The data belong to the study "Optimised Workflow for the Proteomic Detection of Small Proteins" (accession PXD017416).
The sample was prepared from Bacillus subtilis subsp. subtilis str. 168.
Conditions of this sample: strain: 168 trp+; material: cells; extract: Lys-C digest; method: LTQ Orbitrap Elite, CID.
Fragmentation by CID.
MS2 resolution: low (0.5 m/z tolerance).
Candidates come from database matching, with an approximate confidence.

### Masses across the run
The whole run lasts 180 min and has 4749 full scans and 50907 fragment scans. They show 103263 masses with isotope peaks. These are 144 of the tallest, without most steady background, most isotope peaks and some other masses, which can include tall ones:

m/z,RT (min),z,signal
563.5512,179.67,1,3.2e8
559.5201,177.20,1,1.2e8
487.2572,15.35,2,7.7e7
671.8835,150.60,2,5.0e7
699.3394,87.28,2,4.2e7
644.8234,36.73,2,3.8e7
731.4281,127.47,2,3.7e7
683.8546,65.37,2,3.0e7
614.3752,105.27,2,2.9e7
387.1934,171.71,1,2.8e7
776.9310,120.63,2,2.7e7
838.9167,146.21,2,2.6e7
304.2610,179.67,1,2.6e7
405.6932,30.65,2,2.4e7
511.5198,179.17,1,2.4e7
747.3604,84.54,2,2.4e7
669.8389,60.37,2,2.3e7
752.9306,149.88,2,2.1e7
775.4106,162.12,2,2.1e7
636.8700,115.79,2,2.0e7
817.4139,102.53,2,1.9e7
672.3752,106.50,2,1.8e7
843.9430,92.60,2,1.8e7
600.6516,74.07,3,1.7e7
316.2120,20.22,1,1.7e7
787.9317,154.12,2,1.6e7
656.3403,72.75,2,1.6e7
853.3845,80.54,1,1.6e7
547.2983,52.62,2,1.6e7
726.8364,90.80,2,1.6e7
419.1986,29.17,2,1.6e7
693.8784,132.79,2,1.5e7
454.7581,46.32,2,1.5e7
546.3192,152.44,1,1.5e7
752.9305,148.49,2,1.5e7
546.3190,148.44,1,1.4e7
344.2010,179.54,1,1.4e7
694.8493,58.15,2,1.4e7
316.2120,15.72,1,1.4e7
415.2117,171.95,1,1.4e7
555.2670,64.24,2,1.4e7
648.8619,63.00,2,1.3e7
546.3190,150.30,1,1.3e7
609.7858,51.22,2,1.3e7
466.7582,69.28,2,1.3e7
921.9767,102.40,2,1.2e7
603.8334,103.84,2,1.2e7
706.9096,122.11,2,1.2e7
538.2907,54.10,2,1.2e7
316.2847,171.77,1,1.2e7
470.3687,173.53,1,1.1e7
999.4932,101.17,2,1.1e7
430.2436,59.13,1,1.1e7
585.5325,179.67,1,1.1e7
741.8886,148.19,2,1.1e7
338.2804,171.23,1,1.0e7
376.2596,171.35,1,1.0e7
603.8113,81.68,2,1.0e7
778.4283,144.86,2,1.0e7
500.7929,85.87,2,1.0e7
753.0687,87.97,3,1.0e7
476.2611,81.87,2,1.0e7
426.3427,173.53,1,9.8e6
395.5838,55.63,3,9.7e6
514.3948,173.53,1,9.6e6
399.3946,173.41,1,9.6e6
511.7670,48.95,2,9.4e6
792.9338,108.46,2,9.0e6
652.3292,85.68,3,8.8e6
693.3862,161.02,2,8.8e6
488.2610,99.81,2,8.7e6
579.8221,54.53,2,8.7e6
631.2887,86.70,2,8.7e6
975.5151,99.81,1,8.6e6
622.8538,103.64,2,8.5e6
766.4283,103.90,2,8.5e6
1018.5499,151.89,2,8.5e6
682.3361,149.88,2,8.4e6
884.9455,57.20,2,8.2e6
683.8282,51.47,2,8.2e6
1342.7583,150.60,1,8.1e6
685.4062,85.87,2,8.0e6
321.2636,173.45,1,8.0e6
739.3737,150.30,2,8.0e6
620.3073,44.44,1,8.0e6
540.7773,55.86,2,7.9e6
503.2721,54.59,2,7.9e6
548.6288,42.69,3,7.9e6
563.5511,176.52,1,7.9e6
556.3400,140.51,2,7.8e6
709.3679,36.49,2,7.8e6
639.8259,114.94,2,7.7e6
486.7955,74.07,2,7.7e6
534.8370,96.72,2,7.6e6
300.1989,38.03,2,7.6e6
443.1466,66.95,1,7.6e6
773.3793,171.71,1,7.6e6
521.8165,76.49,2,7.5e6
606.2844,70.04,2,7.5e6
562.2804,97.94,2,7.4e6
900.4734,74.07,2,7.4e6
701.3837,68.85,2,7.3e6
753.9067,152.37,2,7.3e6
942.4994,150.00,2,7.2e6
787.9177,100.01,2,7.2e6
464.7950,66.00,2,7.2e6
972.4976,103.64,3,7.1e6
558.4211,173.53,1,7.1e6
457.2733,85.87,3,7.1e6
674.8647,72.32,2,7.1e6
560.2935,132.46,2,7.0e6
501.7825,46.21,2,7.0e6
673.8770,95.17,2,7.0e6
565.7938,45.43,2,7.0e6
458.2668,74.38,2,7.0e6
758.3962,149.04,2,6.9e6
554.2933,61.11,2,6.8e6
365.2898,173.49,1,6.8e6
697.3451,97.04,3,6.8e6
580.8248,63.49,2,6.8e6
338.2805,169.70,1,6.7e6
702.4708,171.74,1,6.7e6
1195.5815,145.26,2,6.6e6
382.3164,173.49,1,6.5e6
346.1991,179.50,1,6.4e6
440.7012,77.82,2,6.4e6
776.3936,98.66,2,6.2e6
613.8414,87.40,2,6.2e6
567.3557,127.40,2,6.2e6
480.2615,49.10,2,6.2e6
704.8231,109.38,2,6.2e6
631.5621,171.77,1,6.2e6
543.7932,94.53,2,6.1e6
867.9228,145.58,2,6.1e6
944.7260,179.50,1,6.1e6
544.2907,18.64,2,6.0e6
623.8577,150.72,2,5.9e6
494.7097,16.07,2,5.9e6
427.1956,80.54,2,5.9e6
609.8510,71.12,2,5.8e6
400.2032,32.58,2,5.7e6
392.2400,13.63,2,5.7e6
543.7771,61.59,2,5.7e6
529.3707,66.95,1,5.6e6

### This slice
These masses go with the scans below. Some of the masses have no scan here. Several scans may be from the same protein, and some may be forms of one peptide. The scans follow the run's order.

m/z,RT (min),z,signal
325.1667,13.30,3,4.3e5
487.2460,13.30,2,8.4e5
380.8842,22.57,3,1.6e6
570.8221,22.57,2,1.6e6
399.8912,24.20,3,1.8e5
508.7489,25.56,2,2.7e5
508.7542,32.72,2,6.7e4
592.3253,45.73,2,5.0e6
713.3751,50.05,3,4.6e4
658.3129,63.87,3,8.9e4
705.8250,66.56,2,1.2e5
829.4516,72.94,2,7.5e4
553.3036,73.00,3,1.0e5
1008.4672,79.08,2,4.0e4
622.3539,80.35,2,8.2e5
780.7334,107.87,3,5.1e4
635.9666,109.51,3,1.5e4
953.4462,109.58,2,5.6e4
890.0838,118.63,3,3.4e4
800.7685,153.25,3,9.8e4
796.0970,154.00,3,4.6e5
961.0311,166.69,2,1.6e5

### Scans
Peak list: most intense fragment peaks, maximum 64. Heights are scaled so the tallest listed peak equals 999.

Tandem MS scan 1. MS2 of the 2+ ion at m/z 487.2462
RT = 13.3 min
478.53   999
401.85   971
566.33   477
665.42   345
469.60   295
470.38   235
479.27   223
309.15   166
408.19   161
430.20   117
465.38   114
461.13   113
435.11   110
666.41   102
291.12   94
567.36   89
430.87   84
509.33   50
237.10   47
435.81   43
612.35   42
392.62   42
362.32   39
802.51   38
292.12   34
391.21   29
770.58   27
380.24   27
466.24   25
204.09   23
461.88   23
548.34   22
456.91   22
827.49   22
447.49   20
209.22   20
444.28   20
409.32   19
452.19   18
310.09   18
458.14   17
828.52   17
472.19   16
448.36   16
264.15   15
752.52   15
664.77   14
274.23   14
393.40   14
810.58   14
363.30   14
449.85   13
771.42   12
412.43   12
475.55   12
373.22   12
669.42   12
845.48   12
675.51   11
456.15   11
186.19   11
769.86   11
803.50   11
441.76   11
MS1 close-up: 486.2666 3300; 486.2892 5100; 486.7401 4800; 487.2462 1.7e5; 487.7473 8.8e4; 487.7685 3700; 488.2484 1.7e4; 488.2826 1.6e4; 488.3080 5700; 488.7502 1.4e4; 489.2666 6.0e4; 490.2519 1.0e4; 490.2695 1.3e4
Top hit: NGHVGFGTGK
Assignment confidence: 0.99
Protein: Small ribosomal subunit protein uS5 (rpsE, P21467)
Assignments:
478.53   999 = parent-H2O(2+)
401.85   971 = y8(2+)
566.33   477 = y6
665.42   345 = y7
469.60   295 = ?
470.38   235 = ?
479.27   223 = ?
309.15   166 = b3
408.19   161 = b4
430.20   117 = y9(2+)
465.38   114 = b5
461.13   113 = ?
435.11   110 = ?
666.41   102 = y7 isotope
291.12   94 = b3-H2O
567.36   89 = y6 isotope
430.87   84 = ?
509.33   50 = y5
237.10   47 = ?
435.81   43 = ?
612.35   42 = b6
392.62   42 = ?
362.32   39 = y4
802.51   38 = y8
292.12   34 = ?
391.21   29 = b4-NH3
770.58   27 = ?
380.24   27 = a4
466.24   25 = b5 isotope
204.09   23 = y2
461.88   23 = ?
548.34   22 = y6-H2O
456.91   22 = ?
827.49   22 = b9
447.49   20 = ?
209.22   20 = ?
444.28   20 = ?
409.32   19 = b4 isotope
452.19   18 = ?
310.09   18 = ?
458.14   17 = ?
828.52   17 = ?
472.19   16 = ?
448.36   16 = ?
264.15   15 = ?
752.52   15 = ?
664.77   14 = ?
274.23   14 = ?
393.40   14 = ?
810.58   14 = ?
363.30   14 = y4 isotope
449.85   13 = ?
771.42   12 = ?
412.43   12 = ?
475.55   12 = ?
373.22   12 = ?
669.42   12 = ?
845.48   12 = ?
675.51   11 = ?
456.15   11 = ?
186.19   11 = ?
769.86   11 = ?
803.50   11 = y8 isotope
441.76   11 = ?

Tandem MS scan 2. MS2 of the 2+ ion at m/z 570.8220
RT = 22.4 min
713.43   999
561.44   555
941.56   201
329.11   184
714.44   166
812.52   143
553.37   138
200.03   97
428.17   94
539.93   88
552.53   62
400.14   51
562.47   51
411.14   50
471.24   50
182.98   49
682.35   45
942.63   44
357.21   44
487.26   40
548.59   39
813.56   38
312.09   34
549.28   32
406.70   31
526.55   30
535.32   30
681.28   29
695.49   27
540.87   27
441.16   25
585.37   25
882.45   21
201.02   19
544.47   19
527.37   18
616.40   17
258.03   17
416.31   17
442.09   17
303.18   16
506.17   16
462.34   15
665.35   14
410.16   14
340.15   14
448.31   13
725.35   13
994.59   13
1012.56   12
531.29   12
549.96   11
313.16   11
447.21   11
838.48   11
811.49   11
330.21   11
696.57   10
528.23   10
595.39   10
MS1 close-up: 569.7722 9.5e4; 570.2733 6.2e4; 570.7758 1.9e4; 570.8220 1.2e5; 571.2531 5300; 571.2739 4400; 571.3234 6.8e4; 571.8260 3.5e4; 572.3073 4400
Top hit: AQEVPEAIRK
Assignment confidence: 0.99
Protein: Small ribosomal subunit protein uS5 (rpsE, P21467)
Assignments:
713.43   999 = y6
561.44   555 = parent-H2O(2+)
941.56   201 = y8
329.11   184 = b3
714.44   166 = y6 isotope
812.52   143 = y7
553.37   138 = ?
200.03   97 = b2
428.17   94 = b4
539.93   88 = ?
552.53   62 = ?
400.14   51 = a4
562.47   51 = ?
411.14   50 = b4-NH3
471.24   50 = y8(2+)
182.98   49 = b2-NH3
682.35   45 = ?
942.63   44 = y8 isotope
357.21   44 = y6(2+)
487.26   40 = y4
548.59   39 = ?
813.56   38 = y7 isotope
312.09   34 = b3-NH3
549.28   32 = ?
406.70   31 = y7(2+)
526.55   30 = ?
535.32   30 = y9(2+)
681.28   29 = ?
695.49   27 = y6-H2O
540.87   27 = ?
441.16   25 = ?
585.37   25 = ?
882.45   21 = ?
201.02   19 = ?
544.47   19 = ?
527.37   18 = ?
616.40   17 = ?
258.03   17 = ?
416.31   17 = y3
442.09   17 = ?
303.18   16 = ?
506.17   16 = ?
462.34   15 = ?
665.35   14 = ?
410.16   14 = ?
340.15   14 = ?
448.31   13 = ?
725.35   13 = b7
994.59   13 = ?
1012.56   12 = ?
531.29   12 = ?
549.96   11 = ?
313.16   11 = ?
447.21   11 = ?
838.48   11 = ?
811.49   11 = ?
330.21   11 = ?
696.57   10 = y6-H2O isotope
528.23   10 = ?
595.39   10 = ?

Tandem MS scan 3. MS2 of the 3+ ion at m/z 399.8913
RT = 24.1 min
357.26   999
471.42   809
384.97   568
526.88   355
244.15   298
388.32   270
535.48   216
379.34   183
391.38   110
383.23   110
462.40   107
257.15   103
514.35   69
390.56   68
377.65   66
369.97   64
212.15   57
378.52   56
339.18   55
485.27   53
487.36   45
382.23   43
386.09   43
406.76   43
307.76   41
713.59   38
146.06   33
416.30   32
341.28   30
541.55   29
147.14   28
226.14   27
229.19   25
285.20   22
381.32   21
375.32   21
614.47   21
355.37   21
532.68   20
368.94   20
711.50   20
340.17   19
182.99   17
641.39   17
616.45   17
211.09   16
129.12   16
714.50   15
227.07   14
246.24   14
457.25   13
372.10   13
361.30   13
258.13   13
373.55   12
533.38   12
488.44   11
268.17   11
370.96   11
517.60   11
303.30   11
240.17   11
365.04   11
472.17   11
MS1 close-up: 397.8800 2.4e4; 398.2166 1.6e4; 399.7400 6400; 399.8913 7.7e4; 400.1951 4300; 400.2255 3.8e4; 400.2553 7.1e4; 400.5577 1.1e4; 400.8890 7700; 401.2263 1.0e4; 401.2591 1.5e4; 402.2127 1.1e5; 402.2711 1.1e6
Compared with scan 2, this peptide measures about 57.02 Da heavier. The peaks in common include scan 2's y3, y4, y6, y6(2+), y7(2+), y8(2+) and y9(2+). Shifted by that mass: scan 2's b2 to 257.15, b4 to 485.27.
Top hit: [+57.0215]-AQEVPEAIRK
Assignment confidence: 0.80
Protein: Small ribosomal subunit protein uS5 (rpsE, P21467), if the peptide is right
Assignments:
357.26   999 = y6(2+)
471.42   809 = y8(2+)
384.97   568 = ?
526.88   355 = ?
244.15   298 = y4(2+)
388.32   270 = ?
535.48   216 = y9(2+)
379.34   183 = ?
391.38   110 = ?
383.23   110 = ?
462.40   107 = y8-H2O(2+)
257.15   103 = b2
514.35   69 = ?
390.56   68 = ?
377.65   66 = ?
369.97   64 = ?
212.15   57 = ?
378.52   56 = ?
339.18   55 = ?
485.27   53 = b4
487.36   45 = y4
382.23   43 = ?
386.09   43 = ?
406.76   43 = y7(2+)
307.76   41 = ?
713.59   38 = y6
146.06   33 = ?
416.30   32 = y3
341.28   30 = ?
541.55   29 = ?
147.14   28 = ?
226.14   27 = ?
229.19   25 = a2
285.20   22 = y2-H2O
381.32   21 = ?
375.32   21 = ?
614.47   21 = ?
355.37   21 = ?
532.68   20 = ?
368.94   20 = ?
711.50   20 = b6
340.17   19 = ?
182.99   17 = ?
641.39   17 = ?
616.45   17 = ?
211.09   16 = ?
129.12   16 = ?
714.50   15 = y6 isotope
227.07   14 = ?
246.24   14 = ?
457.25   13 = ?
372.10   13 = ?
361.30   13 = ?
258.13   13 = ?
373.55   12 = ?
533.38   12 = ?
488.44   11 = y4 isotope
268.17   11 = ?
370.96   11 = ?
517.60   11 = ?
303.30   11 = ?
240.17   11 = ?
365.04   11 = ?
472.17   11 = ?

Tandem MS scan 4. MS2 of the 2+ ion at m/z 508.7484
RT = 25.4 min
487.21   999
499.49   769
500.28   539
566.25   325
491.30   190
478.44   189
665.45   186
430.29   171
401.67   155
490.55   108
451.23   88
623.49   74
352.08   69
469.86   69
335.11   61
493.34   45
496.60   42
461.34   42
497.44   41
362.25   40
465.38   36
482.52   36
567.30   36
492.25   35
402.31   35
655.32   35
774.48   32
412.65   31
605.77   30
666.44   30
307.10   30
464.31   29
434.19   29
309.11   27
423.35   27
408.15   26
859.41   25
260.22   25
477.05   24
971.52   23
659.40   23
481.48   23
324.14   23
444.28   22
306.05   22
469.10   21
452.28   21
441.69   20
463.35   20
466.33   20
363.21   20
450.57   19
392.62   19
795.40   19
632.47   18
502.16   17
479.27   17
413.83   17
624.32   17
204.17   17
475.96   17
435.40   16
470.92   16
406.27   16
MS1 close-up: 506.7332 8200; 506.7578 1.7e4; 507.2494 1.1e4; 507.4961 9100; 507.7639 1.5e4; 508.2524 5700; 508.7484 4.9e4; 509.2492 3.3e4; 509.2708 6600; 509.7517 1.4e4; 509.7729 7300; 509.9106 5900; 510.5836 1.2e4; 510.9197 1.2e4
Relative to scan 1, this peptide measures about 43.00 Da heavier. Recurring here: that scan's y2, y4, y6, y7, y8(2+) and y9(2+). Moved by the same mass: that scan's b3 to 352.08, b4 to 451.23, b6 to 655.32.
Top hit: [+43.0058]-NGHVGFGTGK
Assignment confidence: 0.85
Protein: Small ribosomal subunit protein uS5 (rpsE, P21467)
Assignments:
487.21   999 = ?
499.49   769 = parent-H2O(2+)
500.28   539 = ?
566.25   325 = y6
491.30   190 = b5-NH3 or y5-H2O
478.44   189 = ?
665.45   186 = y7
430.29   171 = y9(2+)
401.67   155 = y8(2+)
490.55   108 = ?
451.23   88 = b4
623.49   74 = ?
352.08   69 = b3
469.86   69 = ?
335.11   61 = b3-NH3
493.34   45 = ?
496.60   42 = ?
461.34   42 = ?
497.44   41 = ?
362.25   40 = y4
465.38   36 = ?
482.52   36 = ?
567.30   36 = y6 isotope
492.25   35 = ?
402.31   35 = ?
655.32   35 = b6
774.48   32 = ?
412.65   31 = ?
605.77   30 = ?
666.44   30 = y7 isotope
307.10   30 = ?
464.31   29 = ?
434.19   29 = b4-NH3
309.11   27 = ?
423.35   27 = a4
408.15   26 = ?
859.41   25 = y9
260.22   25 = ?
477.05   24 = ?
971.52   23 = ?
659.40   23 = ?
481.48   23 = ?
324.14   23 = a3
444.28   22 = ?
306.05   22 = ?
469.10   21 = ?
452.28   21 = b4 isotope
441.69   20 = ?
463.35   20 = ?
466.33   20 = ?
363.21   20 = ?
450.57   19 = ?
392.62   19 = ?
795.40   19 = ?
632.47   18 = ?
502.16   17 = ?
479.27   17 = ?
413.83   17 = ?
624.32   17 = ?
204.17   17 = y2
475.96   17 = ?
435.40   16 = ?
470.92   16 = ?
406.27   16 = ?

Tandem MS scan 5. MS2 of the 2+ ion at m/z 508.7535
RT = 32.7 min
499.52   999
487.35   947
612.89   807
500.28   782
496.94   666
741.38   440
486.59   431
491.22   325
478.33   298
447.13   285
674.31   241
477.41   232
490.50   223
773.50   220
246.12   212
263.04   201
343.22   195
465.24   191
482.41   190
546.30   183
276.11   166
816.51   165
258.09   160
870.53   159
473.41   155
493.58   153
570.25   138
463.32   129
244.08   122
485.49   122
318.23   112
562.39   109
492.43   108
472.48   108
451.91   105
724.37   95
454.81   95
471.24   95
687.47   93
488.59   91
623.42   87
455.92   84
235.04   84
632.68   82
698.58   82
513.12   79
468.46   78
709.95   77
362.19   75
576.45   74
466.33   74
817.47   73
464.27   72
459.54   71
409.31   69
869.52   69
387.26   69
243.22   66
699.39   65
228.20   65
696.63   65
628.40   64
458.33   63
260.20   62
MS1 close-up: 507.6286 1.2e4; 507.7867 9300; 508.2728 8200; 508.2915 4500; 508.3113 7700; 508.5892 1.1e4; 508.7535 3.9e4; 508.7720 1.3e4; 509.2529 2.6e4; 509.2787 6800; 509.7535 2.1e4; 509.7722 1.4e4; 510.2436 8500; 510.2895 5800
Top hit: [+43.0058]-AEVQVENGK
Assignment confidence: 0.80
Protein: Diaminopimelate epimerase (dapF, O32114), if the peptide is right
Assignments:
499.52   999 = parent-H2O(2+)
487.35   947 = ?
612.89   807 = ?
500.28   782 = ?
496.94   666 = ?
741.38   440 = ?
486.59   431 = ?
491.22   325 = ?
478.33   298 = ?
447.13   285 = y4
674.31   241 = y6
477.41   232 = ?
490.50   223 = ?
773.50   220 = y7
246.12   212 = ?
263.04   201 = ?
343.22   195 = b3
465.24   191 = ?
482.41   190 = ?
546.30   183 = y5
276.11   166 = ?
816.51   165 = ?
258.09   160 = ?
870.53   159 = b8
473.41   155 = ?
493.58   153 = ?
570.25   138 = b5
463.32   129 = ?
244.08   122 = b2
485.49   122 = ?
318.23   112 = y3
562.39   109 = ?
492.43   108 = ?
472.48   108 = ?
451.91   105 = y8(2+)
724.37   95 = ?
454.81   95 = ?
471.24   95 = b4
687.47   93 = ?
488.59   91 = ?
623.42   87 = ?
455.92   84 = ?
235.04   84 = ?
632.68   82 = ?
698.58   82 = ?
513.12   79 = ?
468.46   78 = ?
709.95   77 = ?
362.19   75 = ?
576.45   74 = ?
466.33   74 = ?
817.47   73 = ?
464.27   72 = ?
459.54   71 = ?
409.31   69 = ?
869.52   69 = ?
387.26   69 = y7(2+)
243.22   66 = ?
699.39   65 = ?
228.20   65 = ?
696.63   65 = ?
628.40   64 = ?
458.33   63 = ?
260.20   62 = ?

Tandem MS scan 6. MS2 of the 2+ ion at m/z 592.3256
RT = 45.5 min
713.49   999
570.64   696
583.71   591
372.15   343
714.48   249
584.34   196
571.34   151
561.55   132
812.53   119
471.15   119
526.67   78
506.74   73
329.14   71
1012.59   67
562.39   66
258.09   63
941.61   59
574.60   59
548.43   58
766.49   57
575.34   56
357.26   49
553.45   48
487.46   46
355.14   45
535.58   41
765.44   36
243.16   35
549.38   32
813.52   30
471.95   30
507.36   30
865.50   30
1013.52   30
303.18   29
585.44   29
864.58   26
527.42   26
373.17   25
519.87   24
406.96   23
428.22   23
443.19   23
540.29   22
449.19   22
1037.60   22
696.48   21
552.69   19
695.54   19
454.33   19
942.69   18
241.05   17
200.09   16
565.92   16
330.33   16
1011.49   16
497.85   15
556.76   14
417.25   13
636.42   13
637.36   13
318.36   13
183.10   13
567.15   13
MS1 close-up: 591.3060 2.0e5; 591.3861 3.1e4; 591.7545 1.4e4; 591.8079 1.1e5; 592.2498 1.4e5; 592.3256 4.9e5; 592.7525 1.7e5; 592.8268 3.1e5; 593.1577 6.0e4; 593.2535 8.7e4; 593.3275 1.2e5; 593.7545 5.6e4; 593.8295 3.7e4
Compared with scan 2, the neutral mass is about 43.01 Da heavier. Shared peaks include that scan's y4, y6, y6(2+), y7, y7(2+) and y8. Shifted by that mass: scan 2's b2 to 243.16, b3 to 372.15, b4 to 471.15.
Top hit: [+43.0058]-AQEVPEAIRK
Assignment confidence: 0.80
Protein: Small ribosomal subunit protein uS5 (rpsE, P21467), if the peptide is right
Assignments:
713.49   999 = y6
570.64   696 = ?
583.71   591 = parent-H2O(2+)
372.15   343 = b3
714.48   249 = y6 isotope
584.34   196 = ?
571.34   151 = ?
561.55   132 = ?
812.53   119 = y7
471.15   119 = b4
526.67   78 = ?
506.74   73 = ?
329.14   71 = ?
1012.59   67 = ?
562.39   66 = ?
258.09   63 = ?
941.61   59 = y8
574.60   59 = ?
548.43   58 = ?
766.49   57 = ?
575.34   56 = ?
357.26   49 = y6(2+)
553.45   48 = ?
487.46   46 = y4
355.14   45 = b3-NH3
535.58   41 = ?
765.44   36 = ?
243.16   35 = b2
549.38   32 = ?
813.52   30 = y7 isotope
471.95   30 = b4 isotope
507.36   30 = ?
865.50   30 = ?
1013.52   30 = ?
303.18   29 = y2
585.44   29 = ?
864.58   26 = ?
527.42   26 = ?
373.17   25 = b3 isotope
519.87   24 = ?
406.96   23 = y7(2+)
428.22   23 = ?
443.19   23 = a4
540.29   22 = a5
449.19   22 = ?
1037.60   22 = b9
696.48   21 = y6-NH3
552.69   19 = ?
695.54   19 = ?
454.33   19 = ?
942.69   18 = y8 isotope
241.05   17 = ?
200.09   16 = ?
565.92   16 = ?
330.33   16 = ?
1011.49   16 = ?
497.85   15 = ?
556.76   14 = ?
417.25   13 = ?
636.42   13 = ?
637.36   13 = ?
318.36   13 = ?
183.10   13 = ?
567.15   13 = ?

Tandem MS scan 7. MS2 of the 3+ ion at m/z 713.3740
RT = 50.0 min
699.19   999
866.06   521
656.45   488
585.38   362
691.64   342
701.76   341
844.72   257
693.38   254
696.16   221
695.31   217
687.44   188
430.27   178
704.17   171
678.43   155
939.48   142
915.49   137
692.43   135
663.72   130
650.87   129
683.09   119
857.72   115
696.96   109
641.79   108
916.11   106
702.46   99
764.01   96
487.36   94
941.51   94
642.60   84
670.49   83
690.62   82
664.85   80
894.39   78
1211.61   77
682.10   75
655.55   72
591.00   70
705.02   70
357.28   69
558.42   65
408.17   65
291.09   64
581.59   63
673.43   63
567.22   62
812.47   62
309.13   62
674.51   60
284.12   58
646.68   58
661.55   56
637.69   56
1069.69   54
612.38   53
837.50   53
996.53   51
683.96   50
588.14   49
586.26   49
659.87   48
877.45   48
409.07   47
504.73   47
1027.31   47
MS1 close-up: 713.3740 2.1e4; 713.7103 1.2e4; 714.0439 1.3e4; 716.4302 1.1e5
Top hit: unknown

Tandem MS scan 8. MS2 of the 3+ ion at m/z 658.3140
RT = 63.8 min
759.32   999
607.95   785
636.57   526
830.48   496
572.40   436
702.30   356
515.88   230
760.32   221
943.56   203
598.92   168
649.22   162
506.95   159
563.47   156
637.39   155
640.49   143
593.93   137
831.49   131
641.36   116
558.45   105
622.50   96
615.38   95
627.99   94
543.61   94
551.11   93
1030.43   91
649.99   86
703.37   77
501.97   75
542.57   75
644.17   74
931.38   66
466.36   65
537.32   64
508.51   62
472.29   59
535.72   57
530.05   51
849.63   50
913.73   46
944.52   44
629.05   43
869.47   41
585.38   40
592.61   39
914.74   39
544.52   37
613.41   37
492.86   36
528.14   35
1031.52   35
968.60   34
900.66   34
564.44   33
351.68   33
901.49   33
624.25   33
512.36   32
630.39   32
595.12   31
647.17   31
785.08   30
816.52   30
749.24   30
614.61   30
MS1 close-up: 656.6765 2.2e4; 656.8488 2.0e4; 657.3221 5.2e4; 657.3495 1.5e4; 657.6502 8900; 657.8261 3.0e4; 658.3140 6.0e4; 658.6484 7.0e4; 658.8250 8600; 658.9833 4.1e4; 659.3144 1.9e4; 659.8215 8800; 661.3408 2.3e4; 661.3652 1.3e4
Top hit: EERMAAQDVLAGPEAEEK
Assignment confidence: 0.99
Protein: 6-phosphogluconate dehydrogenase, NAD(+)-dependent, decarboxylating (gntZ, P12013)
Assignments:
759.32   999 = y7
607.95   785 = b11(2+)
636.57   526 = b12(2+)
830.48   496 = y8
572.40   436 = b10(2+)
702.30   356 = y6
515.88   230 = b9(2+)
760.32   221 = y7 isotope
943.56   203 = y9
598.92   168 = b11-H2O(2+)
649.22   162 = ?
506.95   159 = b9-H2O(2+)
563.47   156 = b10-H2O(2+)
637.39   155 = ?
640.49   143 = ?
593.93   137 = ?
831.49   131 = y8 isotope
641.36   116 = ?
558.45   105 = ?
622.50   96 = ?
615.38   95 = y17(3+)
627.99   94 = ?
543.61   94 = ?
551.11   93 = ?
1030.43   91 = b9
649.99   86 = ?
703.37   77 = y6 isotope
501.97   75 = ?
542.57   75 = ?
644.17   74 = ?
931.38   66 = b8
466.36   65 = ?
537.32   64 = ?
508.51   62 = ?
472.29   59 = y9(2+)
535.72   57 = ?
530.05   51 = ?
849.63   50 = ?
913.73   46 = ?
944.52   44 = y9 isotope
629.05   43 = ?
869.47   41 = ?
585.38   40 = ?
592.61   39 = ?
914.74   39 = ?
544.52   37 = ?
613.41   37 = ?
492.86   36 = ?
528.14   35 = ?
1031.52   35 = b9 isotope
968.60   34 = ?
900.66   34 = ?
564.44   33 = ?
351.68   33 = y6(2+)
901.49   33 = ?
624.25   33 = ?
512.36   32 = ?
630.39   32 = ?
595.12   31 = ?
647.17   31 = ?
785.08   30 = ?
816.52   30 = ?
749.24   30 = ?
614.61   30 = ?

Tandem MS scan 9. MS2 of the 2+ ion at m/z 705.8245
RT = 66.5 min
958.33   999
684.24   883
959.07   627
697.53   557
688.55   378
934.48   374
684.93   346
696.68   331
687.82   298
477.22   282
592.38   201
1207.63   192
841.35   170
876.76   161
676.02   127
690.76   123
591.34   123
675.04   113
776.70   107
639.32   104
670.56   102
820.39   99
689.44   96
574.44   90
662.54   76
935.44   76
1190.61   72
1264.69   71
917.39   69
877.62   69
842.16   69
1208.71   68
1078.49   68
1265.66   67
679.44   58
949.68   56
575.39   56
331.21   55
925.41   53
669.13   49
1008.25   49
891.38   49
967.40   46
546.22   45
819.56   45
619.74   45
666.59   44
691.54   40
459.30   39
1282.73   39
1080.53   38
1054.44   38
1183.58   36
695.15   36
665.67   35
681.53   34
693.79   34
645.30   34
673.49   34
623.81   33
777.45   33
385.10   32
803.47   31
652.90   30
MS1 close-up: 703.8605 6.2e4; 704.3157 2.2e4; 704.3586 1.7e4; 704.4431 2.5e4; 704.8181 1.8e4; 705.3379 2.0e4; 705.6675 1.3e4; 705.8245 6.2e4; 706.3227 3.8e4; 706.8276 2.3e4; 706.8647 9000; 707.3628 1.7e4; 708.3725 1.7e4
Top hit: [+43.0058]-MRIFNNDGSEGK
Assignment confidence: 0.80
Protein: Diaminopimelate epimerase (dapF, O32114), if the peptide is right
Assignments:
958.33   999 = ?
684.24   883 = ?
959.07   627 = ?
697.53   557 = ?
688.55   378 = ?
934.48   374 = b7
684.93   346 = ?
696.68   331 = parent-H2O(2+)
687.82   298 = ?
477.22   282 = y5
592.38   201 = y6
1207.63   192 = b10
841.35   170 = ?
876.76   161 = ?
676.02   127 = ?
690.76   123 = ?
591.34   123 = b4
675.04   113 = ?
776.70   107 = ?
639.32   104 = ?
670.56   102 = ?
820.39   99 = y8
689.44   96 = ?
574.44   90 = b4-NH3 or y6-H2O
662.54   76 = ?
935.44   76 = b7 isotope
1190.61   72 = b10-NH3
1264.69   71 = b11
917.39   69 = b7-NH3
877.62   69 = ?
842.16   69 = ?
1208.71   68 = b10 isotope
1078.49   68 = b9
1265.66   67 = b11 isotope
679.44   58 = ?
949.68   56 = ?
575.39   56 = ?
331.21   55 = b2
925.41   53 = ?
669.13   49 = ?
1008.25   49 = ?
891.38   49 = ?
967.40   46 = y9
546.22   45 = ?
819.56   45 = b6
619.74   45 = ?
666.59   44 = ?
691.54   40 = ?
459.30   39 = y5-H2O
1282.73   39 = ?
1080.53   38 = y10
1054.44   38 = ?
1183.58   36 = ?
695.15   36 = ?
665.67   35 = ?
681.53   34 = ?
693.79   34 = ?
645.30   34 = ?
673.49   34 = ?
623.81   33 = ?
777.45   33 = ?
385.10   32 = ?
803.47   31 = ?
652.90   30 = ?

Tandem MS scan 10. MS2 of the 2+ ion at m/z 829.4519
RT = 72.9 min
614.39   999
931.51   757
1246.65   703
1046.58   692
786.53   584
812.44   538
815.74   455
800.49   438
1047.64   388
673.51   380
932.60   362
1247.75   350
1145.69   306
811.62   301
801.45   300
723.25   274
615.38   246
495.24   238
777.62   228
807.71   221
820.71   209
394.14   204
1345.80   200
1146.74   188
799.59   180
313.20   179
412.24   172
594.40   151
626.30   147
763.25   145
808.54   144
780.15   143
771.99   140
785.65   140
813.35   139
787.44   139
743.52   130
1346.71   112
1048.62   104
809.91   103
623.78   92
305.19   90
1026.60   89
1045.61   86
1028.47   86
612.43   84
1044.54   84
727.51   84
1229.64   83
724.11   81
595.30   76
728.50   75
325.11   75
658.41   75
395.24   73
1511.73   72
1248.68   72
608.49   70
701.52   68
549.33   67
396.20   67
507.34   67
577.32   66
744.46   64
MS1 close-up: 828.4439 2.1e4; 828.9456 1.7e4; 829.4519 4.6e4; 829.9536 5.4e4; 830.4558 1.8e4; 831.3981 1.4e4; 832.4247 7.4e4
Top hit: VNVVTVDMGEPRLTK
Assignment confidence: 0.99
Protein: Diaminopimelate epimerase (dapF, O32114)
Assignments:
614.39   999 = y5
931.51   757 = y8
1246.65   703 = y11
1046.58   692 = y9
786.53   584 = ?
812.44   538 = ?
815.74   455 = ?
800.49   438 = y7
1047.64   388 = y9 isotope
673.51   380 = y12(2+)
932.60   362 = y8 isotope
1247.75   350 = y11 isotope
1145.69   306 = y10
811.62   301 = ?
801.45   300 = ?
723.25   274 = y13(2+)
615.38   246 = y5 isotope
495.24   238 = b5-H2O
777.62   228 = ?
807.71   221 = ?
820.71   209 = parent-H2O(2+)
394.14   204 = b4-H2O
1345.80   200 = y12
1146.74   188 = y10 isotope
799.59   180 = ?
313.20   179 = b3
412.24   172 = b4
594.40   151 = b6-H2O
626.30   147 = ?
763.25   145 = ?
808.54   144 = ?
780.15   143 = y14(2+)
771.99   140 = ?
785.65   140 = ?
813.35   139 = ?
787.44   139 = ?
743.52   130 = y6
1346.71   112 = y12 isotope
1048.62   104 = ?
809.91   103 = ?
623.78   92 = y11(2+)
305.19   90 = ?
1026.60   89 = b10-H2O
1045.61   86 = ?
1028.47   86 = y9-H2O
612.43   84 = b6
1044.54   84 = b10
727.51   84 = b7
1229.64   83 = y11-NH3
724.11   81 = ?
595.30   76 = ?
728.50   75 = ?
325.11   75 = ?
658.41   75 = ?
395.24   73 = ?
1511.73   72 = b14
1248.68   72 = ?
608.49   70 = ?
701.52   68 = ?
549.33   67 = ?
396.20   67 = ?
507.34   67 = ?
577.32   66 = ?
744.46   64 = y6 isotope

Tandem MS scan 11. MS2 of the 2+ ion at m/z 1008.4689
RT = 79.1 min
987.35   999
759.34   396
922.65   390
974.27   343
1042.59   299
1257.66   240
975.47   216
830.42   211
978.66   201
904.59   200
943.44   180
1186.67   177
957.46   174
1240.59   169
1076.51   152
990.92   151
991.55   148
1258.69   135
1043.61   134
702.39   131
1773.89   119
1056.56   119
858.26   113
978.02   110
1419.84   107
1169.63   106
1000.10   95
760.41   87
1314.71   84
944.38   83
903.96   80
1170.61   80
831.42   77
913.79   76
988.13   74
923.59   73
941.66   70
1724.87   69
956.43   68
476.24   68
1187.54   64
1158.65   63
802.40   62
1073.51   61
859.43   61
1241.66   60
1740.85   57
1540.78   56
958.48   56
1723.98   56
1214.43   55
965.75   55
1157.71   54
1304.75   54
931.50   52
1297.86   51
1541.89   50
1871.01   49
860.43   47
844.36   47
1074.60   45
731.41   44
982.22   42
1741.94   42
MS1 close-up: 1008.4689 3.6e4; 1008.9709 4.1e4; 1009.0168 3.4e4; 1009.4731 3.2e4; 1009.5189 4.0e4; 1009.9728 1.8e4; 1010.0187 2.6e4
Against scan 8, this peptide measures about 43.00 Da heavier. Recurring here: that scan's y6, y7, y8 and y9. Shifted by that mass: that scan's b8 to 974.27, b9 to 1073.51.
Top hit: [+43.0058]-EERMAAQDVLAGPEAEEK
Assignment confidence: 0.80
Protein: 6-phosphogluconate dehydrogenase, NAD(+)-dependent, decarboxylating (gntZ, P12013), if the peptide is right
Assignments:
987.35   999 = ?
759.34   396 = y7
922.65   390 = y17(2+)
974.27   343 = b8
1042.59   299 = y10
1257.66   240 = b11
975.47   216 = ?
830.42   211 = y8
978.66   201 = ?
904.59   200 = ?
943.44   180 = y9
1186.67   177 = b10
957.46   174 = b8-NH3
1240.59   169 = b11-NH3
1076.51   152 = ?
990.92   151 = ?
991.55   148 = ?
1258.69   135 = b11 isotope
1043.61   134 = y10 isotope
702.39   131 = y6
1773.89   119 = ?
1056.56   119 = b9-NH3
858.26   113 = y16(2+)
978.02   110 = ?
1419.84   107 = ?
1169.63   106 = b10-NH3
1000.10   95 = ?
760.41   87 = y7 isotope
1314.71   84 = b12
944.38   83 = y9 isotope
903.96   80 = ?
1170.61   80 = b10-NH3 isotope
831.42   77 = ?
913.79   76 = ?
988.13   74 = ?
923.59   73 = ?
941.66   70 = ?
1724.87   69 = ?
956.43   68 = b8-H2O
476.24   68 = y4
1187.54   64 = b10 isotope
1158.65   63 = a10
802.40   62 = ?
1073.51   61 = b9
859.43   61 = b7
1241.66   60 = b11-NH3 isotope
1740.85   57 = b16
1540.78   56 = ?
958.48   56 = b8-NH3 isotope
1723.98   56 = ?
1214.43   55 = ?
965.75   55 = ?
1157.71   54 = y11
1304.75   54 = ?
931.50   52 = ?
1297.86   51 = ?
1541.89   50 = ?
1871.01   49 = ?
860.43   47 = ?
844.36   47 = ?
1074.60   45 = b9 isotope
731.41   44 = b6
982.22   42 = ?
1741.94   42 = b16 isotope

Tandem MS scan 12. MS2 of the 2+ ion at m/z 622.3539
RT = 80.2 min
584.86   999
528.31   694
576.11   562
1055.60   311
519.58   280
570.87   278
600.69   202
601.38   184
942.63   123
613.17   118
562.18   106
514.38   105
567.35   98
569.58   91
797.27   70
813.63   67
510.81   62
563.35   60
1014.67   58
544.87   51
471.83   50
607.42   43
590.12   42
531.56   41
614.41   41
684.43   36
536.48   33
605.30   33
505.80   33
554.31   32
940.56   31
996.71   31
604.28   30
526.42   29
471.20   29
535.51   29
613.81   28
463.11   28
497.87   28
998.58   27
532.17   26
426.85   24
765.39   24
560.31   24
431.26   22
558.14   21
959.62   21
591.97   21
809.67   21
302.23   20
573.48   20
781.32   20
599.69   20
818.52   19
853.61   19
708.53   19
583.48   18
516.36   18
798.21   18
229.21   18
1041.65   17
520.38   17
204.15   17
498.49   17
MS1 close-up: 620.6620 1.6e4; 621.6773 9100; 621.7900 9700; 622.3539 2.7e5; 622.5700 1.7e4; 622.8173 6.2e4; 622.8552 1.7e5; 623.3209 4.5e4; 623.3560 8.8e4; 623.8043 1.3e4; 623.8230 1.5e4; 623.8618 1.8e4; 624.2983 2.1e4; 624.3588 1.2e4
Top hit: [+43.0058]-LRGKSVEELLG
Assignment confidence: 0.75
Also possible: LRGK[+43.0058]SVEELLG (0.15)
These differ only in where the modification sits.
Protein: Small ribosomal subunit protein uS5 (rpsE, P21467)
Assignments under the best match:
584.86   999 = b10(2+)
528.31   694 = b9(2+)
576.11   562 = b10-H2O(2+)
1055.60   311 = b9
519.58   280 = b9-H2O(2+)
570.87   278 = ?
600.69   202 = ?
601.38   184 = ?
942.63   123 = b8
613.17   118 = parent-H2O(2+)
562.18   106 = ?
514.38   105 = ?
567.35   98 = b5-H2O
569.58   91 = ?
797.27   70 = ?
813.63   67 = b7
510.81   62 = ?
563.35   60 = ?
1014.67   58 = ?
544.87   51 = ?
471.83   50 = ?
607.42   43 = ?
590.12   42 = ?
531.56   41 = ?
614.41   41 = ?
684.43   36 = b6
536.48   33 = ?
605.30   33 = ?
505.80   33 = ?
554.31   32 = ?
940.56   31 = ?
996.71   31 = ?
604.28   30 = ?
526.42   29 = ?
471.20   29 = ?
535.51   29 = ?
613.81   28 = ?
463.11   28 = ?
497.87   28 = ?
998.58   27 = ?
532.17   26 = ?
426.85   24 = ?
765.39   24 = ?
560.31   24 = y5
431.26   22 = y4
558.14   21 = ?
959.62   21 = ?
591.97   21 = ?
809.67   21 = ?
302.23   20 = y3
573.48   20 = ?
781.32   20 = ?
599.69   20 = ?
818.52   19 = ?
853.61   19 = ?
708.53   19 = ?
583.48   18 = ?
516.36   18 = ?
798.21   18 = ?
229.21   18 = ?
1041.65   17 = ?
520.38   17 = ?
204.15   17 = ?
498.49   17 = ?

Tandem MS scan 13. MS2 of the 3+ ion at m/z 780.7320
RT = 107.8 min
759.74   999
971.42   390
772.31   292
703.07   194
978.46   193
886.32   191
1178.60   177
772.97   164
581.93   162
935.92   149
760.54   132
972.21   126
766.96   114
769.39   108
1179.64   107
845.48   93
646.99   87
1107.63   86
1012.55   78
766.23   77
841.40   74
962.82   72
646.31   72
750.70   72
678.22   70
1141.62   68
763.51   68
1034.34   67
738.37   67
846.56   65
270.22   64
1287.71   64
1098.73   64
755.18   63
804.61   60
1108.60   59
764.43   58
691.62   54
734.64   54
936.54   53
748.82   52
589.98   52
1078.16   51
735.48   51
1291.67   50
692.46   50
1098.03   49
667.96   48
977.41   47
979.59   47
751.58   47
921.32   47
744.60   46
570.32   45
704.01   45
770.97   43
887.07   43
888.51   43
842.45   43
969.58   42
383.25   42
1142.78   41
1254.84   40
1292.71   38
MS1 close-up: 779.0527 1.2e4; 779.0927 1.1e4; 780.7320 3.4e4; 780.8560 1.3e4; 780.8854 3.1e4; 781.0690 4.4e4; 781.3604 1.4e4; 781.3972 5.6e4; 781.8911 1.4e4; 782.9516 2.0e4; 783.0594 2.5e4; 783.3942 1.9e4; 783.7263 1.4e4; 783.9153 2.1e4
Top hit: GENVAVYNYTRDLTDQLIQK
Assignment confidence: 0.90
Protein: 6-phosphogluconate dehydrogenase, NAD(+)-dependent, decarboxylating (gntZ, P12013)
Assignments:
759.74   999 = ?
971.42   390 = y16(2+)
772.31   292 = ?
703.07   194 = ?
978.46   193 = ?
886.32   191 = y14(2+)
1178.60   177 = ?
772.97   164 = ?
581.93   162 = ?
935.92   149 = y15(2+)
760.54   132 = ?
972.21   126 = ?
766.96   114 = ?
769.39   108 = ?
1179.64   107 = ?
845.48   93 = y7
646.99   87 = ?
1107.63   86 = ?
1012.55   78 = ?
766.23   77 = ?
841.40   74 = ?
962.82   72 = ?
646.31   72 = ?
750.70   72 = ?
678.22   70 = ?
1141.62   68 = ?
763.51   68 = ?
1034.34   67 = ?
738.37   67 = ?
846.56   65 = y7 isotope
270.22   64 = ?
1287.71   64 = ?
1098.73   64 = ?
755.18   63 = ?
804.61   60 = y13(2+)
1108.60   59 = ?
764.43   58 = ?
691.62   54 = ?
734.64   54 = ?
936.54   53 = ?
748.82   52 = ?
589.98   52 = ?
1078.16   51 = ?
735.48   51 = ?
1291.67   50 = ?
692.46   50 = ?
1098.03   49 = ?
667.96   48 = ?
977.41   47 = ?
979.59   47 = ?
751.58   47 = ?
921.32   47 = ?
744.60   46 = y6
570.32   45 = b6
704.01   45 = ?
770.97   43 = ?
887.07   43 = ?
888.51   43 = ?
842.45   43 = ?
969.58   42 = ?
383.25   42 = b4-NH3
1142.78   41 = ?
1254.84   40 = ?
1292.71   38 = ?

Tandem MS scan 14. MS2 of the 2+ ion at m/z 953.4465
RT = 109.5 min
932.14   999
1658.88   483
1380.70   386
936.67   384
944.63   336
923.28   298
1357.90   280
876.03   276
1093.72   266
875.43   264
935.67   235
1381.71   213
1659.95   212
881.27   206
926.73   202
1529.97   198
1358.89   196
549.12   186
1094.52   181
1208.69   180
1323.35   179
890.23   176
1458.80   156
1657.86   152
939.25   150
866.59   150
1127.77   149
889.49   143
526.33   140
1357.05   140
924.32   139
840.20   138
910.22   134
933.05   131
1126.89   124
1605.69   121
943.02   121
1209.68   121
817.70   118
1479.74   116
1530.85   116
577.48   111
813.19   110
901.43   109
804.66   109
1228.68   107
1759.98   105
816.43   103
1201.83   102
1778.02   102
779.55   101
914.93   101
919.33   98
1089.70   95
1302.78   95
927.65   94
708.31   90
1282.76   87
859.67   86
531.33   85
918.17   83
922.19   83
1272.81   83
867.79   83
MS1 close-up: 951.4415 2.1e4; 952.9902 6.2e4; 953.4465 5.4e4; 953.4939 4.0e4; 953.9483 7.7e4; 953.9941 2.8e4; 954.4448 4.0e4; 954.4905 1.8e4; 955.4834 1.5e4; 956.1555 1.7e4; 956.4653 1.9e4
Top hit: [+43.0058]-IAAQVGDDPC[+57.0215]C[+57.0215]VYIGPK
Assignment confidence: 0.85
Protein: 6-phosphogluconate dehydrogenase, NAD(+)-dependent, decarboxylating (gntZ, P12013)
Assignments:
932.14   999 = ?
1658.88   483 = ?
1380.70   386 = y12
936.67   384 = ?
944.63   336 = parent-H2O(2+)
923.28   298 = ?
1357.90   280 = ?
876.03   276 = ?
1093.72   266 = y9
875.43   264 = ?
935.67   235 = ?
1381.71   213 = y12 isotope
1659.95   212 = ?
881.27   206 = ?
926.73   202 = ?
1529.97   198 = ?
1358.89   196 = ?
549.12   186 = ?
1094.52   181 = ?
1208.69   180 = y10
1323.35   179 = ?
890.23   176 = ?
1458.80   156 = ?
1657.86   152 = ?
939.25   150 = ?
866.59   150 = ?
1127.77   149 = ?
889.49   143 = ?
526.33   140 = b5
1357.05   140 = ?
924.32   139 = ?
840.20   138 = y15(2+)
910.22   134 = ?
933.05   131 = ?
1126.89   124 = ?
1605.69   121 = b14
943.02   121 = ?
1209.68   121 = y10 isotope
817.70   118 = ?
1479.74   116 = y13
1530.85   116 = ?
577.48   111 = y5
813.19   110 = ?
901.43   109 = ?
804.66   109 = y14(2+)
1228.68   107 = ?
1759.98   105 = b16
816.43   103 = ?
1201.83   102 = ?
1778.02   102 = ?
779.55   101 = ?
914.93   101 = ?
919.33   98 = ?
1089.70   95 = ?
1302.78   95 = ?
927.65   94 = ?
708.31   90 = ?
1282.76   87 = ?
859.67   86 = ?
531.33   85 = ?
918.17   83 = ?
922.19   83 = ?
1272.81   83 = ?
867.79   83 = ?

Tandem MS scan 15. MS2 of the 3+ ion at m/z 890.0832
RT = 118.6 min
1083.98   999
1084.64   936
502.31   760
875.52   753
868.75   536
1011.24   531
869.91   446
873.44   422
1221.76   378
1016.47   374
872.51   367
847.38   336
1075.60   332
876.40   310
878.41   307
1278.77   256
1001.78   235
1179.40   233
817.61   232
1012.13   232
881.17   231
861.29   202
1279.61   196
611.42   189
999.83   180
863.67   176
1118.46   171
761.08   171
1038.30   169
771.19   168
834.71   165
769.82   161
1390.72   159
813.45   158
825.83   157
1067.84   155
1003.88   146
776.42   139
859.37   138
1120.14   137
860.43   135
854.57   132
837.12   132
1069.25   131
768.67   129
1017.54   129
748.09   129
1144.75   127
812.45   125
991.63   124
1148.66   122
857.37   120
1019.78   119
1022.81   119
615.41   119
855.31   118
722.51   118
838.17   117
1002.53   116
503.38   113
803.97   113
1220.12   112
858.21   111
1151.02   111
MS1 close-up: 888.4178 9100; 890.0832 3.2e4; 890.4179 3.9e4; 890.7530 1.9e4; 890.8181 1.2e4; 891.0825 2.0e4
Top hit: [+43.0058]-MHGLGNSYIYVNQFEEQLPEEK
Assignment confidence: 0.35
Protein: Diaminopimelate epimerase (dapF, O32114), if the peptide is right
Assignments:
1083.98   999 = b18(2+)
1084.64   936 = ?
502.31   760 = y4
875.52   753 = ?
868.75   536 = ?
1011.24   531 = ?
869.91   446 = ?
873.44   422 = ?
1221.76   378 = ?
1016.47   374 = b9
872.51   367 = y7
847.38   336 = ?
1075.60   332 = ?
876.40   310 = ?
878.41   307 = ?
1278.77   256 = b11
1001.78   235 = ?
1179.40   233 = y20(2+) or b10
817.61   232 = ?
1012.13   232 = ?
881.17   231 = ?
861.29   202 = ?
1279.61   196 = b11 isotope
611.42   189 = ?
999.83   180 = ?
863.67   176 = ?
1118.46   171 = ?
761.08   171 = b13(2+)
1038.30   169 = ?
771.19   168 = ?
834.71   165 = b14(2+)
769.82   161 = ?
1390.72   159 = y11
813.45   158 = ?
825.83   157 = ?
1067.84   155 = ?
1003.88   146 = ?
776.42   139 = ?
859.37   138 = ?
1120.14   137 = ?
860.43   135 = ?
854.57   132 = y7-H2O
837.12   132 = ?
1069.25   131 = ?
768.67   129 = ?
1017.54   129 = b9 isotope
748.09   129 = ?
1144.75   127 = ?
812.45   125 = ?
991.63   124 = ?
1148.66   122 = y9
857.37   120 = ?
1019.78   119 = ?
1022.81   119 = ?
615.41   119 = y5
855.31   118 = ?
722.51   118 = ?
838.17   117 = ?
1002.53   116 = ?
503.38   113 = y4 isotope
803.97   113 = ?
1220.12   112 = ?
858.21   111 = ?
1151.02   111 = y19(2+)

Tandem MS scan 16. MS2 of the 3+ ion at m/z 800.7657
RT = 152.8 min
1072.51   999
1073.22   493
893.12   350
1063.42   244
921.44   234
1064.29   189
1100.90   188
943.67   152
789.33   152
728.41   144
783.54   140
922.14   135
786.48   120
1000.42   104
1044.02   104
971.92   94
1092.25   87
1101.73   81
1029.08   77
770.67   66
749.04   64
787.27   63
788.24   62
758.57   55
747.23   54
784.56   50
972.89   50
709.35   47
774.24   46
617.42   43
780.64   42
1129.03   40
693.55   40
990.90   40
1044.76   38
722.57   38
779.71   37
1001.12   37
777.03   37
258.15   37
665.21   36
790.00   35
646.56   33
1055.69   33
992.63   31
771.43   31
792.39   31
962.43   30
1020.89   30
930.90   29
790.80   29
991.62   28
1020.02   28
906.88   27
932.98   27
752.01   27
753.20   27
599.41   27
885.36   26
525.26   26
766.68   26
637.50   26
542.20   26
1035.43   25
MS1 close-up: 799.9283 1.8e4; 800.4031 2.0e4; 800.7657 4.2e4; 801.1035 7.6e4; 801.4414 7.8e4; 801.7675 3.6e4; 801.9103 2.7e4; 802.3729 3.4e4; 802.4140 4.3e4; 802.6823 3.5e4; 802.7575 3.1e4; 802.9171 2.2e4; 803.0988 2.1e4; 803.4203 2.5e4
Top hit: no confident match

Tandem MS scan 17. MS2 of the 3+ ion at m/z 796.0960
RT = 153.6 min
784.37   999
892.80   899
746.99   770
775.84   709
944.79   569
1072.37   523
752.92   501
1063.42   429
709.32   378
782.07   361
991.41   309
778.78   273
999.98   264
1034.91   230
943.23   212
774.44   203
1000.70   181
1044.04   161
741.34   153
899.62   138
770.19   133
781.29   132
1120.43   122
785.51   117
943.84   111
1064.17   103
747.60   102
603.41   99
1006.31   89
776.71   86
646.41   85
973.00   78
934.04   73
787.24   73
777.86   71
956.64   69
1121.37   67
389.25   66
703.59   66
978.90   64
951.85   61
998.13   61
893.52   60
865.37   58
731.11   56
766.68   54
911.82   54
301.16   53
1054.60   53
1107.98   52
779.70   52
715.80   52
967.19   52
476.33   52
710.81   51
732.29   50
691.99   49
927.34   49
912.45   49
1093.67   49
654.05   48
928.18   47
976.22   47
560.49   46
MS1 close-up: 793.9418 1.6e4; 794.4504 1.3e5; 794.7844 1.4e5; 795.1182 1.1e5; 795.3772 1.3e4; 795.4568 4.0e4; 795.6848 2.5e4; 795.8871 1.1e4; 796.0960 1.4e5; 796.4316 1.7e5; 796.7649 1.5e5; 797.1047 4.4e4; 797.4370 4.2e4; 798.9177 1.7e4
Top hit: [+43.0058]-SLGSNTPINMIRATLQGLSELK
Assignment confidence: 0.80
Protein: Small ribosomal subunit protein uS5 (rpsE, P21467), if the peptide is right
Assignments:
784.37   999 = ?
892.80   899 = y16(2+)
746.99   770 = ?
775.84   709 = ?
944.79   569 = ?
1072.37   523 = y20(2+)
752.92   501 = y21(3+)
1063.42   429 = ?
709.32   378 = ?
782.07   361 = ?
991.41   309 = ?
778.78   273 = ?
999.98   264 = y18(2+) or b19(2+)
1034.91   230 = ?
943.23   212 = y17(2+)
774.44   203 = y7
1000.70   181 = ?
1044.04   161 = y19(2+)
741.34   153 = b14-H2O(2+)
899.62   138 = b17(2+)
770.19   133 = ?
781.29   132 = ?
1120.43   122 = b21(2+) or y21-NH3(2+)
785.51   117 = ?
943.84   111 = ?
1064.17   103 = ?
747.60   102 = ?
603.41   99 = b6
1006.31   89 = ?
776.71   86 = ?
646.41   85 = y6
973.00   78 = ?
934.04   73 = ?
787.24   73 = ?
777.86   71 = ?
956.64   69 = ?
1121.37   67 = ?
389.25   66 = y3
703.59   66 = ?
978.90   64 = ?
951.85   61 = ?
998.13   61 = ?
893.52   60 = ?
865.37   58 = ?
731.11   56 = ?
766.68   54 = ?
911.82   54 = ?
301.16   53 = b3
1054.60   53 = ?
1107.98   52 = ?
779.70   52 = ?
715.80   52 = ?
967.19   52 = ?
476.33   52 = y4
710.81   51 = ?
732.29   50 = ?
691.99   49 = ?
927.34   49 = b9
912.45   49 = ?
1093.67   49 = ?
654.05   48 = ?
928.18   47 = ?
976.22   47 = ?
560.49   46 = ?

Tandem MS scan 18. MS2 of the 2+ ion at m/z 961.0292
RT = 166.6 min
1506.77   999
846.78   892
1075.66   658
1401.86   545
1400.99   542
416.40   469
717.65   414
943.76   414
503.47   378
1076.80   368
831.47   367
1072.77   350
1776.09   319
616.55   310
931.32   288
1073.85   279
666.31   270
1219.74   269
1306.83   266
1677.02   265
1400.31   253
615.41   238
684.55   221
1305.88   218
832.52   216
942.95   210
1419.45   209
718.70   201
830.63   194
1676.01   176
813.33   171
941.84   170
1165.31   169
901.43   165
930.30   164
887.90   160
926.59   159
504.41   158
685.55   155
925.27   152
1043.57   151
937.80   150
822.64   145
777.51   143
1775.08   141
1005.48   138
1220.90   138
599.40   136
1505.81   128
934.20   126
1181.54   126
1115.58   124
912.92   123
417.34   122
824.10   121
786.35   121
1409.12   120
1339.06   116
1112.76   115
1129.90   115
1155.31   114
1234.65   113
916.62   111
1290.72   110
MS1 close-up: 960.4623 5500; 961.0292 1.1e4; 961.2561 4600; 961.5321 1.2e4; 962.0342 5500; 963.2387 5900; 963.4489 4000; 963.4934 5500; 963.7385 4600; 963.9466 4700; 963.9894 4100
Top hit: [+43.0058]-LVEETSFLIETLSGLVK
Assignment confidence: 0.85
Protein: Diaminopimelate epimerase (dapF, O32114)
Assignments:
1506.77   999 = ?
846.78   892 = y8
1075.66   658 = b9
1401.86   545 = ?
1400.99   542 = ?
416.40   469 = y4
717.65   414 = y7
943.76   414 = ?
503.47   378 = y5
1076.80   368 = b9 isotope
831.47   367 = b7-H2O
1072.77   350 = y10
1776.09   319 = ?
616.55   310 = y6
931.32   288 = ?
1073.85   279 = y10 isotope
666.31   270 = ?
1219.74   269 = y11
1306.83   266 = y12
1677.02   265 = ?
1400.31   253 = ?
615.41   238 = b5
684.55   221 = b6-H2O
1305.88   218 = b11
832.52   216 = b7-H2O isotope
942.95   210 = ?
1419.45   209 = ?
718.70   201 = y7 isotope
830.63   194 = ?
1676.01   176 = b15
813.33   171 = ?
941.84   170 = ?
1165.31   169 = ?
901.43   165 = ?
930.30   164 = ?
887.90   160 = ?
926.59   159 = ?
504.41   158 = y5 isotope
685.55   155 = ?
925.27   152 = ?
1043.57   151 = ?
937.80   150 = ?
822.64   145 = ?
777.51   143 = ?
1775.08   141 = b16
1005.48   138 = ?
1220.90   138 = y11 isotope
599.40   136 = y6-NH3
1505.81   128 = b13
934.20   126 = ?
1181.54   126 = ?
1115.58   124 = ?
912.92   123 = ?
417.34   122 = y4 isotope
824.10   121 = ?
786.35   121 = ?
1409.12   120 = ?
1339.06   116 = ?
1112.76   115 = ?
1129.90   115 = ?
1155.31   114 = ?
1234.65   113 = ?
916.62   111 = ?
1290.72   110 = ?

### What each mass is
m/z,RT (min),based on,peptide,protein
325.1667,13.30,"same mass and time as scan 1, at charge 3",NGHVGFGTGK,rpsE
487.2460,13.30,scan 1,NGHVGFGTGK,rpsE
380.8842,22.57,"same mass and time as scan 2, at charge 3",AQEVPEAIRK,rpsE
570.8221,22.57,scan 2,AQEVPEAIRK,rpsE
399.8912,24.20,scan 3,[+57.0215]-AQEVPEAIRK (uncertain),"rpsE, if the peptide is right"
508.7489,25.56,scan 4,[+43.0058]-NGHVGFGTGK,rpsE
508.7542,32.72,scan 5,[+43.0058]-AEVQVENGK (uncertain),"dapF, if the peptide is right"
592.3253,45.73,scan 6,[+43.0058]-AQEVPEAIRK (uncertain),"rpsE, if the peptide is right"
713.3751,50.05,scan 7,unassigned,-
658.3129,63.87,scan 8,EERMAAQDVLAGPEAEEK,gntZ
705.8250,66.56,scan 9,[+43.0058]-MRIFNNDGSEGK (uncertain),"dapF, if the peptide is right"
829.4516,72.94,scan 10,VNVVTVDMGEPRLTK,dapF
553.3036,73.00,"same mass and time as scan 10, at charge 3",VNVVTVDMGEPRLTK,dapF
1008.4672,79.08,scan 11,[+43.0058]-EERMAAQDVLAGPEAEEK (uncertain),"gntZ, if the peptide is right"
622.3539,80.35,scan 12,[+43.0058]-LRGKSVEELLG (site uncertain),rpsE
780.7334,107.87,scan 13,GENVAVYNYTRDLTDQLIQK,gntZ
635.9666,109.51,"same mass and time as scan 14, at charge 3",[+43.0058]-IAAQVGDDPC[+57.0215]C[+57.0215]VYIGPK,gntZ
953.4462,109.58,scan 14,[+43.0058]-IAAQVGDDPC[+57.0215]C[+57.0215]VYIGPK,gntZ
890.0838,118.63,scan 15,[+43.0058]-MHGLGNSYIYVNQFEEQLPEEK (only a guess),"dapF, if the peptide is right"
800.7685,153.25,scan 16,unassigned,-
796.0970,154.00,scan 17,[+43.0058]-SLGSNTPINMIRATLQGLSELK (uncertain),"rpsE, if the peptide is right"
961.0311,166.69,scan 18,[+43.0058]-LVEETSFLIETLSGLVK,dapF

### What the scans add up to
- Scans 1, 2, 4 and 12: 3 peptides of Small ribosomal subunit protein uS5 (rpsE, P21467). These scans cover residues 43-62 and 156-166 of its 166 residues. Scans 3, 6 and 17 may belong here too.
- Scans 8, 13 and 14: 3 peptides of 6-phosphogluconate dehydrogenase, NAD(+)-dependent, decarboxylating (gntZ, P12013). These scans cover residues 25-44, 158-174 and 293-310 of its 468 residues. Scan 11 may belong here too.
- Scans 10 and 18: 2 peptides of Diaminopimelate epimerase (dapF, O32114). These scans cover residues 92-108 and 118-132 of its 284 residues. Scans 5, 9 and 15 may belong here too.